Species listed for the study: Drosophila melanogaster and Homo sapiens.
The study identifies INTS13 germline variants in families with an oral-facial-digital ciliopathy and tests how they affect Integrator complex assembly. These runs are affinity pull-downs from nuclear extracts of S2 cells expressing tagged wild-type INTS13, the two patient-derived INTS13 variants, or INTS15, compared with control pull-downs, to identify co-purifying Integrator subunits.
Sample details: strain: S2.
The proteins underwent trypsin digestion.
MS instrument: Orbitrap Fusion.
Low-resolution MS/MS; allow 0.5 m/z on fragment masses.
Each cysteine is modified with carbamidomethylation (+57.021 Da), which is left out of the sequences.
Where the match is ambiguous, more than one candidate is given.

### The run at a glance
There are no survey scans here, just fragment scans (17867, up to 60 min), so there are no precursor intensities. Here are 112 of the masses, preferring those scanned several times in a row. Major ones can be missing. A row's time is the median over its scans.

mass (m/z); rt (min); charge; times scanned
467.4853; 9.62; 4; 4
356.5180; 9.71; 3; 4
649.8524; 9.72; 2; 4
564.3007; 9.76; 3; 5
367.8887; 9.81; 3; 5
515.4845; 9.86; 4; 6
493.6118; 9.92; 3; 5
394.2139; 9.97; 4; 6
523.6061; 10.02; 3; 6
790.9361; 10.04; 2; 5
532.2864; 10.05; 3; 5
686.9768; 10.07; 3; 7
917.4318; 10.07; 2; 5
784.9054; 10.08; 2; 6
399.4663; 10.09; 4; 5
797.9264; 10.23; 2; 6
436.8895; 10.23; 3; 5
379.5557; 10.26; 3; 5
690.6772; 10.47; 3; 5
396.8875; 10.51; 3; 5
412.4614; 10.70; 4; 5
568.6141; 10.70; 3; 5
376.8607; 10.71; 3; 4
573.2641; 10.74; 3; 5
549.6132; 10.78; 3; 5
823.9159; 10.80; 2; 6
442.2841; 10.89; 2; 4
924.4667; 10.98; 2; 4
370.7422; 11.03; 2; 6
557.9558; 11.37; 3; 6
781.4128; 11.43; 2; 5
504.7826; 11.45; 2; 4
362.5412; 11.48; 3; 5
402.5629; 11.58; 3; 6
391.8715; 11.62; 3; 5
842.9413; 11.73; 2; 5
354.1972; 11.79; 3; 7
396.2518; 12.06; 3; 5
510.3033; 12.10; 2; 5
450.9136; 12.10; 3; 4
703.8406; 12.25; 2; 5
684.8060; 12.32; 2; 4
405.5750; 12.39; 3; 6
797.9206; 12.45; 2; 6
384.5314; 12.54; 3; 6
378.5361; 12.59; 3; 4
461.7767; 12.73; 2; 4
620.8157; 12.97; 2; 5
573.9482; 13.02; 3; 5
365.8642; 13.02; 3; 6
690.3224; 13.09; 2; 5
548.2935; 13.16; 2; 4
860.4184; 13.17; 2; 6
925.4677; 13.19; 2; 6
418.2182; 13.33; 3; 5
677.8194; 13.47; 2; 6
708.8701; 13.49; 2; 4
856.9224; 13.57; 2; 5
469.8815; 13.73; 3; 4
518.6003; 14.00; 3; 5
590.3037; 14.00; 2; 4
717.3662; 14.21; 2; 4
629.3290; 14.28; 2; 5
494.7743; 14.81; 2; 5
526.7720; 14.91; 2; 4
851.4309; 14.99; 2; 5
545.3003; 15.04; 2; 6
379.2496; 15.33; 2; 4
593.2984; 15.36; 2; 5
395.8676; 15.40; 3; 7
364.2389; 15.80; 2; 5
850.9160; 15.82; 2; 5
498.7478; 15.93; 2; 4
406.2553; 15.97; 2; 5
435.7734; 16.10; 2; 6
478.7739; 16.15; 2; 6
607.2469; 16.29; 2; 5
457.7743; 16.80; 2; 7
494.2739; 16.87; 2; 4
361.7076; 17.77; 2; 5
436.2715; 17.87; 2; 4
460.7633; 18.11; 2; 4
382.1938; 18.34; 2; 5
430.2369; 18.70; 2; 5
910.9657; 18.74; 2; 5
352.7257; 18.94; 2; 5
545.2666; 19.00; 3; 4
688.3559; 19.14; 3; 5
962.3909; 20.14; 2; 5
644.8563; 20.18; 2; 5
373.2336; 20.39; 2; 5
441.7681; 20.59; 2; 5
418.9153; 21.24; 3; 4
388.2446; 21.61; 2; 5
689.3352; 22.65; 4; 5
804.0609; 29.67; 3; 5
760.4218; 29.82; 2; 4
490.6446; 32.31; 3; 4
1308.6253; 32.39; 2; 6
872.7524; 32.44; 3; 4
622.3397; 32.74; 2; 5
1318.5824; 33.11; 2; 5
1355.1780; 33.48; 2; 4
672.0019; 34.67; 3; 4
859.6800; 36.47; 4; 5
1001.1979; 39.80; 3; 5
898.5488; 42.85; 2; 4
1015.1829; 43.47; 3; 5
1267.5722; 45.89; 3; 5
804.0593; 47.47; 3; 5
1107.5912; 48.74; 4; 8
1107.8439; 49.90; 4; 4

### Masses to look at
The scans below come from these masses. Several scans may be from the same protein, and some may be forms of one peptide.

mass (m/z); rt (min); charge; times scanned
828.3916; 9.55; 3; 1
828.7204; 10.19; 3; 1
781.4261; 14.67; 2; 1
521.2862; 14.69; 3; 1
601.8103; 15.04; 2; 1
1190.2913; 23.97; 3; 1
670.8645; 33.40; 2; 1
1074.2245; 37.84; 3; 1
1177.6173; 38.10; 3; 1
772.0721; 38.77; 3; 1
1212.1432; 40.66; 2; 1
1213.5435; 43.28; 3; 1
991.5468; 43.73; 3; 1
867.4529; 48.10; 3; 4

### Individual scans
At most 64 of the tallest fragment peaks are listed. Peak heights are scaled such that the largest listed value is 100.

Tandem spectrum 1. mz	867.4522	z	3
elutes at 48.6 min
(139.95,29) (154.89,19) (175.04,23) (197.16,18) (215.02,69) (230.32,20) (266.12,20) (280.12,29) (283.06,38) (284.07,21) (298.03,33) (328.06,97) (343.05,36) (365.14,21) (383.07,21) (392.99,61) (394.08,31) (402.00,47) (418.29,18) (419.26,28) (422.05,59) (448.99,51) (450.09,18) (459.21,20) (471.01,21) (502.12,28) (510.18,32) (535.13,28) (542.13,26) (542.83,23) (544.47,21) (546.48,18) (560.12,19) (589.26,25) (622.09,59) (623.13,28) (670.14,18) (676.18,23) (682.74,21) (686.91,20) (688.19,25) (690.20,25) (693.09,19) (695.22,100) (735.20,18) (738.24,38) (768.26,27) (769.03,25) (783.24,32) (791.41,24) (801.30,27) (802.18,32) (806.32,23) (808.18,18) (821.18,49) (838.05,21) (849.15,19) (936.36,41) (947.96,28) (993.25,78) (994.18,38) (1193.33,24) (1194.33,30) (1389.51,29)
Peak assignments: none made
Ranking: unassigned

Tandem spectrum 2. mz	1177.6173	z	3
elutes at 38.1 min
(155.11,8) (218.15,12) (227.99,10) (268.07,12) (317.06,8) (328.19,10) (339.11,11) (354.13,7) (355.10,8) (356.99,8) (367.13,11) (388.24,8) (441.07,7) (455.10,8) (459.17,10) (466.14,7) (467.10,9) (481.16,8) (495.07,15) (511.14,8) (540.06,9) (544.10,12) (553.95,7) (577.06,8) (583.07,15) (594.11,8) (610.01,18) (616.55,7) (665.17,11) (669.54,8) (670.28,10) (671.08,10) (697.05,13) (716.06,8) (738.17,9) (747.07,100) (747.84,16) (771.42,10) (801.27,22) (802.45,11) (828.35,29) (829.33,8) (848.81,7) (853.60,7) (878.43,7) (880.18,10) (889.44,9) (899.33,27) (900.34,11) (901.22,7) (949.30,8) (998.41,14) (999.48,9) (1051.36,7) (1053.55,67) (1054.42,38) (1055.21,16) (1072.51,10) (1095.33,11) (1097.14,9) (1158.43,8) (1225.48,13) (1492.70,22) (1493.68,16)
Peak assignments: {"y3": 317.06, "y4": 388.24, "y6": 544.10, "y9": 771.42, "y10": 828.35, "y11": 899.33, "y12": 998.41, "y15": 1225.48, "y18": 1492.70, "y18++": 747.07, "y25++": 1051.36, "y26++": 1095.33, "b3": 356.99, "b6++": 367.13, "b16++": 848.81, "b22++": 1097.14, "b4-NH3": 441.07, "b6-NH3": 716.06, "a5": 577.06, "y10 isotope": 829.33, "y11 isotope": 900.34, "y12 isotope": 999.48, "y18 isotope": 1493.68}
Ranking:
* QDLTFQGSGYNMSPLGVSGVPGLGGLVAGGVAGVAVAK (highly likely, 90%)
Protein: Homeotic protein female sterile (fs(1)h, P13709)

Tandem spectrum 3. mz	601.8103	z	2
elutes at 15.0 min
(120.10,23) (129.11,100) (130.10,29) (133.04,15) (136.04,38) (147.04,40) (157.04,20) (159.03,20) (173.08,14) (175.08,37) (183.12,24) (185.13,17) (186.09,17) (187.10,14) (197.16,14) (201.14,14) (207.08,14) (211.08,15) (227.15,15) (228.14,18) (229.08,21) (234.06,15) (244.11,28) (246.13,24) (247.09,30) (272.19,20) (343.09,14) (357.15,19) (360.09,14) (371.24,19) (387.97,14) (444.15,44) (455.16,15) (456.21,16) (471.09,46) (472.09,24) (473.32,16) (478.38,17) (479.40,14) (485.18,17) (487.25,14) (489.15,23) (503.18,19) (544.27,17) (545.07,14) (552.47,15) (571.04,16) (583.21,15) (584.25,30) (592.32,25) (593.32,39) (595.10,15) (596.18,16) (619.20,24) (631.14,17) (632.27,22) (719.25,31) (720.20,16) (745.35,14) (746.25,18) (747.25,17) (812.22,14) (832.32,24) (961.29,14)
Peak assignments: {"y1": 175.08, "y2": 246.13, "y5": 503.18, "y6": 632.27, "y7": 719.25, "y7++": 360.09, "y8": 832.32, "b2": 186.09, "b4": 371.24, "y1-H2O": 157.04, "y2-H2O": 228.14, "y2-NH3": 229.08, "y5-H2O": 485.18, "a4": 343.09, "a5": 456.21, "y7 isotope": 720.20}
Ranking:
* ANNALSESIGAR (almost certain, 98%)
Protein: FI16666p1 (CG14932-RB, H0RNH4)

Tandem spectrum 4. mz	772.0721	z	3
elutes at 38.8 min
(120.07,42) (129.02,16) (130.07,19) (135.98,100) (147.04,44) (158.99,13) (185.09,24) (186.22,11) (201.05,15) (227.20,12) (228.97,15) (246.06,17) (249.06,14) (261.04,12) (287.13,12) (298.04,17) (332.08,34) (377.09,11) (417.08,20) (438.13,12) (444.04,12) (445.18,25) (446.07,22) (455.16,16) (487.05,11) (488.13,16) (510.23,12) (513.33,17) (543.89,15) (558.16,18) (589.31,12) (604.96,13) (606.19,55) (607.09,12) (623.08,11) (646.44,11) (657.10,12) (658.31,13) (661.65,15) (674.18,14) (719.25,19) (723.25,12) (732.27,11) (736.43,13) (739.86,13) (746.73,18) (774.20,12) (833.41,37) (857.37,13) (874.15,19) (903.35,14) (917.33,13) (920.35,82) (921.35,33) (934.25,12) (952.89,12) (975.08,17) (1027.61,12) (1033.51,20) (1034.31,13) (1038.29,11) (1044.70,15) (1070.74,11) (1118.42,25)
Peak assignments: {"y1": 147.04, "y2": 246.06, "y3": 377.09, "y5": 606.19, "y6": 719.25, "y7": 833.41, "y8": 920.35, "y9": 1033.51, "b2": 185.09, "b3": 332.08, "b4": 445.18, "b5": 558.16, "b10": 1118.42, "y1-H2O": 129.02, "y4-NH3": 488.13, "y8-NH3": 903.35, "b8-NH3": 857.37, "b13-H2O++": 732.27, "y7++ or a4": 417.08, "Imm-F": 120.07, "Imm-Y": 135.98, "y5 isotope": 607.09, "y8 isotope": 921.35, "y9 isotope": 1034.31}
Ranking:
* LAFLLSQTDEYISNLTQMVK (almost certain, 99%)
Protein: ATP-dependent helicase brm (brm, P25439)

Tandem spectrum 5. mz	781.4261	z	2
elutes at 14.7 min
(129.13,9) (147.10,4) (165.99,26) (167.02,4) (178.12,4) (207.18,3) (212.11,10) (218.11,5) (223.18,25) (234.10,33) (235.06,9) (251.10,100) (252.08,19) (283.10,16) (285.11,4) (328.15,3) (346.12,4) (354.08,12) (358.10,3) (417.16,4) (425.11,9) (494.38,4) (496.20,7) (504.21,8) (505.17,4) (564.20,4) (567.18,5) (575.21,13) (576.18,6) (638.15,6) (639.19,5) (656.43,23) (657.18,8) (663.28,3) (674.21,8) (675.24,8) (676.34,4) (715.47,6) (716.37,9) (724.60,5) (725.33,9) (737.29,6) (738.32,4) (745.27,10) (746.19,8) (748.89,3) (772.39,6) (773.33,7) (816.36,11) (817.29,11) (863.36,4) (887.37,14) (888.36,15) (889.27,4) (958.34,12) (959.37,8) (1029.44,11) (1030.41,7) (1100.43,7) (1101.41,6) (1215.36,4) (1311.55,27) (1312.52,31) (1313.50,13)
Peak assignments: {"y1": 147.10, "y2": 218.11, "y3": 346.12, "y4": 417.16, "y5": 504.21, "y6": 575.21, "y7": 674.21, "y8": 745.27, "y9": 816.36, "y10": 887.37, "y11": 958.34, "y12": 1029.44, "y13": 1100.43, "y15": 1311.55, "y15++": 656.43, "y16++": 725.33, "b2": 251.10, "b7": 675.24, "b10": 888.36, "y3-H2O": 328.15, "a2": 223.18, "b7-H2O or y7-NH3": 657.18, "precursor-H2O++": 772.39, "b7 isotope": 676.34, "b10 isotope": 889.27, "y11 isotope": 959.37, "y12 isotope": 1030.41, "y13 isotope": 1101.41}
Ranking:
* LHPNAAAAAAVASAQAK (almost certain, 99%)
Protein: Homeotic protein female sterile (fs(1)h, P13709)

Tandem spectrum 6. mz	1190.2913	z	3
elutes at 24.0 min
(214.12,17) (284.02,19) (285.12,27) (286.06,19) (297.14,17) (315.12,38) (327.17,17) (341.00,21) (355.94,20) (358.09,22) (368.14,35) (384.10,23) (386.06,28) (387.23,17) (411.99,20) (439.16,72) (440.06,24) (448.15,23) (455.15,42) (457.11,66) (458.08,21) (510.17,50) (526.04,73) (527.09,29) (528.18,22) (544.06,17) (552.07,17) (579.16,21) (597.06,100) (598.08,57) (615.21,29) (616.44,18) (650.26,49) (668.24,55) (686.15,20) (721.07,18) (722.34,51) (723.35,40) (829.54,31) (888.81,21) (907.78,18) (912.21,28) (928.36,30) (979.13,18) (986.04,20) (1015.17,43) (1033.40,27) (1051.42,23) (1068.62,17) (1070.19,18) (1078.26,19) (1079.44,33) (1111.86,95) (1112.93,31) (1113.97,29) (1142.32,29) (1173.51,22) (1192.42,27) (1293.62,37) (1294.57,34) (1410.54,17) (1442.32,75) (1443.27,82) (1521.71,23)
Peak assignments: {"y6": 722.34, "y9": 1079.44, "y29++": 1293.62, "y32++": 1442.32, "b4": 315.12, "b5": 386.06, "b6": 457.11, "b8": 615.21, "b9": 686.15, "y2-H2O": 285.12, "b4-H2O": 297.14, "b5-H2O": 368.14, "b6-H2O": 439.16, "a5": 358.09, "y4-H2O or b7-H2O": 510.17, "b9-H2O or b16++": 668.24, "b6-H2O isotope": 440.06, "b6 isotope": 458.08}
Ranking:
* ATAAAAASAPAEPAAIVSGSGAAAGGGAAAAVPM(+15.99)LPPKPQR (highly likely, 90%)

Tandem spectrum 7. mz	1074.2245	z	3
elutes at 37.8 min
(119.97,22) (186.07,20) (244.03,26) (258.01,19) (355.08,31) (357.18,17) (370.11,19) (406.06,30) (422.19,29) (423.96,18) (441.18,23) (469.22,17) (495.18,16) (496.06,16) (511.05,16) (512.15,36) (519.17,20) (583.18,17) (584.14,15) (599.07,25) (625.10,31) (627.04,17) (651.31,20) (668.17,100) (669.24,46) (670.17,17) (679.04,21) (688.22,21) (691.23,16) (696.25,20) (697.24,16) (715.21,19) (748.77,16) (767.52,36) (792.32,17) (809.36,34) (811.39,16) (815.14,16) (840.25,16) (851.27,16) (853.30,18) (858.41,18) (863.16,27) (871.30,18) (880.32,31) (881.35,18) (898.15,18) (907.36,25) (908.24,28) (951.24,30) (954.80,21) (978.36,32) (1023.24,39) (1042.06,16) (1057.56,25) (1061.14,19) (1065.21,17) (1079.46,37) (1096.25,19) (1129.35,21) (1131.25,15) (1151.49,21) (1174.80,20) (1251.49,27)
Peak assignments: {"y4": 406.06, "y5": 519.17, "y7": 691.23, "y9": 907.36, "y10": 978.36, "y11": 1079.46, "y13": 1251.49, "y19++": 863.16, "b4": 370.11, "b5": 441.18, "b6": 512.15, "b7": 625.10, "b8": 696.25, "b9": 809.36, "b10": 880.32, "b20++": 871.30, "b9-NH3 or b18++": 792.32, "b10 isotope": 881.35}
Ranking:
* ANIAAAIALAAATEATASASASATATATDATLTASK (highly likely, 90%)
Protein: SD06302p (shn, Q8MQL7)

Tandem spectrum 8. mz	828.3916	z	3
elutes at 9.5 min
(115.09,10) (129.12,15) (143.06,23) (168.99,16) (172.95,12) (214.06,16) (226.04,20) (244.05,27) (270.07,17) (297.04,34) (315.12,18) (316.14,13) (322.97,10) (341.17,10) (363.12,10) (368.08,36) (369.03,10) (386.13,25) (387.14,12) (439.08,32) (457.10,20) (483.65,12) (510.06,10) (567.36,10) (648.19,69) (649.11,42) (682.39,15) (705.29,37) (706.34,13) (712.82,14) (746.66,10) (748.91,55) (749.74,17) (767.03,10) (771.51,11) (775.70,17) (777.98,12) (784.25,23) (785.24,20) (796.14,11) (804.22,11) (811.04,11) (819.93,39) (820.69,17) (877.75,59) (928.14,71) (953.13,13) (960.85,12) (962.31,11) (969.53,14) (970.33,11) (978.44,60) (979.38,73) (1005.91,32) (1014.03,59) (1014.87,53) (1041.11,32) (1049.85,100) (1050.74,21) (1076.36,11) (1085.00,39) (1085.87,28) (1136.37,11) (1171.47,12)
Peak assignments: {"y3": 363.12, "y6": 648.19, "y14++": 705.29, "y15++": 748.91, "y16++": 784.25, "y17++": 819.93, "y18++": 877.75, "y19++": 928.14, "y20++": 978.44, "y21++": 1014.03, "y22++": 1049.85, "y23++": 1085.00, "y25++": 1171.47, "b2": 143.06, "b3": 214.06, "b4": 315.12, "b5": 386.13, "b6": 457.10, "b4-H2O": 297.04, "b5-H2O": 368.08, "b6-H2O": 439.08, "a2": 115.09, "b19++ or y17-H2O++": 811.04, "y20-H2O++ or b12-H2O": 969.53, "b5-H2O isotope": 369.03}
Ranking:
* AAATAAATTDAASGNSNSSSKPSTSTR (almost certain, 99%)
Protein: SD06302p (shn, Q8MQL7)

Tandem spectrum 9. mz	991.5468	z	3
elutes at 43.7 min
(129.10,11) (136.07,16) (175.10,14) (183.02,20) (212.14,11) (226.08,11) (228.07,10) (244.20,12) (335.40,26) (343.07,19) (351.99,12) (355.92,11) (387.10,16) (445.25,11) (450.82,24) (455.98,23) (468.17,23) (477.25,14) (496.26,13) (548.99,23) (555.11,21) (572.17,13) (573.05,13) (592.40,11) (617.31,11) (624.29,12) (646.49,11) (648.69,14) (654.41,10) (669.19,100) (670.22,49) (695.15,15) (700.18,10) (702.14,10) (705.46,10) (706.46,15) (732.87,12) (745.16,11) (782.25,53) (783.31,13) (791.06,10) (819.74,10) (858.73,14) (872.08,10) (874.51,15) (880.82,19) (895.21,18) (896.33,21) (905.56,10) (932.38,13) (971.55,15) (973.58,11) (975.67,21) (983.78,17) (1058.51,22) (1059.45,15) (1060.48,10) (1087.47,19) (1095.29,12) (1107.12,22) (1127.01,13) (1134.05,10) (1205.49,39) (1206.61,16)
Peak assignments: {"y3": 387.10, "y5": 572.17, "y6": 669.19, "y9": 1058.51, "y10": 1205.49, "y20++": 1087.47, "b13++": 705.46, "b4-NH3": 455.98, "b5-NH3 or y5-NH3": 555.11, "y7 or y14++": 782.25, "y6 isotope": 670.22, "y9 isotope": 1059.45, "y10 isotope": 1206.61}
Ranking:
* QACLVNLTADPILSGTLFYLLPQGLVR (highly likely, 90%)
Protein: Kinesin-like protein (neb, Q7JMZ1)

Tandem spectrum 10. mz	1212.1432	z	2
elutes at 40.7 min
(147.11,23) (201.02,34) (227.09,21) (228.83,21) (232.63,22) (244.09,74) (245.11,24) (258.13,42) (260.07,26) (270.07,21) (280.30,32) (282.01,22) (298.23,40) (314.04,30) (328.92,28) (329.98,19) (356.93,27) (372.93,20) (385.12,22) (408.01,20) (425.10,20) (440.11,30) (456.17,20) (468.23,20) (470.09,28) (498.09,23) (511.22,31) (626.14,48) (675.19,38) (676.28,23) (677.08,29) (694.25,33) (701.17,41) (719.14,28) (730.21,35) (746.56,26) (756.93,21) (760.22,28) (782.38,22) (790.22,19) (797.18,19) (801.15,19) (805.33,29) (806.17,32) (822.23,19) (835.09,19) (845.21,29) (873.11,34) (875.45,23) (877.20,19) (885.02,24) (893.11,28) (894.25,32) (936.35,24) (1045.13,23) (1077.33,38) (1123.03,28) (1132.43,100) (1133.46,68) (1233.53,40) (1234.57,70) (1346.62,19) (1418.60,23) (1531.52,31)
Peak assignments: {"y1": 147.11, "y2": 260.07, "y6": 676.28, "y7": 805.33, "y8": 936.35, "y10": 1132.43, "y11": 1233.53, "y12": 1346.62, "b2": 201.02, "b3": 314.04, "b4": 385.12, "b7": 730.21, "b8": 893.11, "b10": 1077.33, "y14-H2O++": 756.93, "b5-H2O": 468.23, "y10 isotope": 1133.46}
Ranking:
* AELATDEYLALTPVMEGFVILK (almost certain, 99%)
Protein: 26S proteasome non-ATPase regulatory subunit 2 (Rpn1, Q9VW54)

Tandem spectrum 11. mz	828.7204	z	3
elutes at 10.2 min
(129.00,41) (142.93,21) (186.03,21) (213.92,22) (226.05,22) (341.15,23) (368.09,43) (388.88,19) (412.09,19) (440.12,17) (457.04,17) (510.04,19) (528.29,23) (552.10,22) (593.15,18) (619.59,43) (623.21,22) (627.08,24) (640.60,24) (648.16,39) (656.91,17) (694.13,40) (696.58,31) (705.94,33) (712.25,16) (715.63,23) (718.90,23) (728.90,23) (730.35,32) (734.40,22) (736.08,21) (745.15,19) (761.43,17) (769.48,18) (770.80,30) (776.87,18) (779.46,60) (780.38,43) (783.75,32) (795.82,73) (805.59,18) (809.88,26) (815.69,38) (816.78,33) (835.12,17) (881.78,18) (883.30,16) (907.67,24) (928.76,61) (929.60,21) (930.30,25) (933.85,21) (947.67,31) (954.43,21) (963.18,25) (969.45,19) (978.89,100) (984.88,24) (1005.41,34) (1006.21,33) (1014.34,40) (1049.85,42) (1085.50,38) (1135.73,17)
Relative to scan 8, this peptide measures about 0.99 Da heavier. Recurring here: scan 8's b2, b6, y6, y20++, y21++ and y22++.
Peak assignments: {"y6": 648.16, "y7++": 388.88, "y14++": 705.94, "y19++": 928.76, "y19+++": 619.59, "y20++": 978.89, "y21++": 1014.34, "y22++": 1049.85, "y23++": 1085.50, "b2": 142.93, "b6": 457.04, "b7": 528.29, "b9": 730.35, "b12-H2O": 969.45, "a3": 186.03}
Ranking:
* AAATAAATTDAASGN(+0.98)SNSSSKPSTSTR (more likely than not, 65%)
* AAATAAATTDAASGNSN(+0.98)SSSKPSTSTR (less likely, 20%)
The fragments leave the site open.
Protein: SD06302p (shn, Q8MQL7)

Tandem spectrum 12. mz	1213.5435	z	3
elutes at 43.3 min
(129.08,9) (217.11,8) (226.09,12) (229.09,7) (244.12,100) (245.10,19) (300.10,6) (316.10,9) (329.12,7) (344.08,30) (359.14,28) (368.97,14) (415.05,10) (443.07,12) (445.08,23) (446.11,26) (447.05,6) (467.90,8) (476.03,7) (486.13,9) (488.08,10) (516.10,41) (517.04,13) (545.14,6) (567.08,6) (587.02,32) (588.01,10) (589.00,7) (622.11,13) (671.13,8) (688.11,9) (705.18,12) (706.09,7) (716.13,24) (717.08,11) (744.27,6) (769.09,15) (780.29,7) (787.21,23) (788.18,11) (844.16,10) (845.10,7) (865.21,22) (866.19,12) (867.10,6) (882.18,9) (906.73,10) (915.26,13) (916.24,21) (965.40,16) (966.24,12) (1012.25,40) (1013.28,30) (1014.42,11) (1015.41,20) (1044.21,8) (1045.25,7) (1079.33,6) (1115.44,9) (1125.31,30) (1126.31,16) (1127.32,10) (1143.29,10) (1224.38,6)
Peak assignments: none made
Ranking: unassigned

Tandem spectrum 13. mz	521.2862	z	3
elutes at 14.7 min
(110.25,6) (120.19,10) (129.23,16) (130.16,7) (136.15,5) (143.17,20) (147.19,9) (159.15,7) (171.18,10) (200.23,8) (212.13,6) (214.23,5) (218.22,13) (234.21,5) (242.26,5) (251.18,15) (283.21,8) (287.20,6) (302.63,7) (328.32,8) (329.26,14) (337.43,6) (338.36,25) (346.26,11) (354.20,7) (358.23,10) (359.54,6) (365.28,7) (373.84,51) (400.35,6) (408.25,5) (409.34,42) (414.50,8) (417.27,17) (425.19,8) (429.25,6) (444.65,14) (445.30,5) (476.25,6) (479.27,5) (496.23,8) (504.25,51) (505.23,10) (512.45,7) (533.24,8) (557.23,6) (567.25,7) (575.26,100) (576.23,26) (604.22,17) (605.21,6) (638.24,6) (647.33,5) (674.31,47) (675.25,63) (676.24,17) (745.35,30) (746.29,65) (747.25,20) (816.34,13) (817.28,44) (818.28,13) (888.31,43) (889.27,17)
The same neutral mass as scan 5, in a different charge state and at about the same time. The peaks in common include that scan's y2, y3, y4, y5, y6, y7, y8 and y9.
Peak assignments: {"y1": 147.19, "y2": 218.22, "y3": 346.26, "y4": 417.27, "y5": 504.25, "y6": 575.26, "y7": 674.31, "y8": 745.35, "y9": 816.34, "b2": 251.18, "b5": 533.24, "b6": 604.22, "b6++": 302.63, "b7": 675.25, "b7++": 338.36, "b8": 746.29, "b8++": 373.84, "b9": 817.28, "b9++": 409.34, "b10": 888.31, "y6-H2O": 557.23, "b10++ or y10++": 444.65, "y6 isotope": 576.23, "b6 isotope": 605.21, "b7 isotope": 676.24, "b8 isotope": 747.25, "b9 isotope": 818.28, "b10 isotope": 889.27}
Ranking:
* LHPNAAAAAAVASAQAK (almost certain, 99%)
Protein: Homeotic protein female sterile (fs(1)h, P13709)

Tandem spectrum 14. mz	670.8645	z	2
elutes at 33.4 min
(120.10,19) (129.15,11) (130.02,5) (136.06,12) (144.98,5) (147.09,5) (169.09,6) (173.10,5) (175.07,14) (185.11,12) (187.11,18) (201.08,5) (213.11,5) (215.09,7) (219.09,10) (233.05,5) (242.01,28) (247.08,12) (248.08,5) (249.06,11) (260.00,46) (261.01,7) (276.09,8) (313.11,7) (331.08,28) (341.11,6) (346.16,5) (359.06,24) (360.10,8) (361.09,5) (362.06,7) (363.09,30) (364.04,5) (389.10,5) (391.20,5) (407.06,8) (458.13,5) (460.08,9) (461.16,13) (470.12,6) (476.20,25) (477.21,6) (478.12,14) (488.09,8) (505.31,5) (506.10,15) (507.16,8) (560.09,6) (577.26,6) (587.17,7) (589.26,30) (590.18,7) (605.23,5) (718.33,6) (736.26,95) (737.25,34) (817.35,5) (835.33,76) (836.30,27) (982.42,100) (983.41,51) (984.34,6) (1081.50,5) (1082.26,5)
Peak assignments: {"y1": 175.07, "y2": 276.09, "y3": 363.09, "y4": 476.20, "y5": 589.26, "y6": 736.26, "y7": 835.33, "y8": 982.42, "y9": 1081.50, "b2": 144.98, "b3": 260.00, "b4": 359.06, "b5": 506.10, "b6": 605.23, "y3-NH3": 346.16, "y4-H2O": 458.13, "y6-H2O": 718.33, "y7-H2O": 817.35, "b3-H2O": 242.01, "b4-H2O": 341.11, "b5-H2O": 488.09, "b6-H2O": 587.17, "a4": 331.08, "a5": 478.12, "a6": 577.26, "Imm-F": 120.10, "b4 isotope": 360.10, "y3 isotope": 364.04, "y4 isotope": 477.21, "y5 isotope": 590.18, "y6 isotope": 737.25, "y7 isotope": 836.30, "y8 isotope": 983.41}
Ranking:
* GSDVFVFLLSTR (almost certain, 99%)
Protein: ATP-dependent helicase brm (brm, P25439)

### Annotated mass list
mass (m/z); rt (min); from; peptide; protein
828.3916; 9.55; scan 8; AAATAAATTDAASGNSNSSSKPSTSTR; shn
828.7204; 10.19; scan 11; AAATAAATTDAASGN(+0.98)SNSSSKPSTSTR (site uncertain); shn
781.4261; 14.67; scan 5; LHPNAAAAAAVASAQAK; fs(1)h
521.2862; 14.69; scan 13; LHPNAAAAAAVASAQAK; fs(1)h
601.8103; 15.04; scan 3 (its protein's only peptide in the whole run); ANNALSESIGAR; FI16666p1 (H0RNH4) (rests on one peptide)
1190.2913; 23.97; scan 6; ATAAAAASAPAEPAAIVSGSGAAAGGGAAAAVPM(+15.99)LPPKPQR; -
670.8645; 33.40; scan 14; GSDVFVFLLSTR; brm
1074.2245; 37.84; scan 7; ANIAAAIALAAATEATASASASATATATDATLTASK; shn
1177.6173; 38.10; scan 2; QDLTFQGSGYNMSPLGVSGVPGLGGLVAGGVAGVAVAK; fs(1)h
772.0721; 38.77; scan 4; LAFLLSQTDEYISNLTQMVK; brm
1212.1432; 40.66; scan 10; AELATDEYLALTPVMEGFVILK; Rpn1
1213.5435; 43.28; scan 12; unknown; -
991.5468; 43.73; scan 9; QACLVNLTADPILSGTLFYLLPQGLVR; neb
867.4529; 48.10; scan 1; unknown; -

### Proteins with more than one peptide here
- Scans 2, 5 and 13: 2 peptides of Homeotic protein female sterile (fs(1)h, P13709). These scans cover residues 435-472 and 1611-1627 of its 2038 residues.
- Scans 4 and 14: 2 peptides of ATP-dependent helicase brm (brm, P25439). These scans cover residues 591-610 and 1164-1175 of its 1638 residues.
- Scans 7, 8 and 11: 2 peptides of SD06302p (shn, Q8MQL7). These scans cover residues 119-181 of its 585 residues.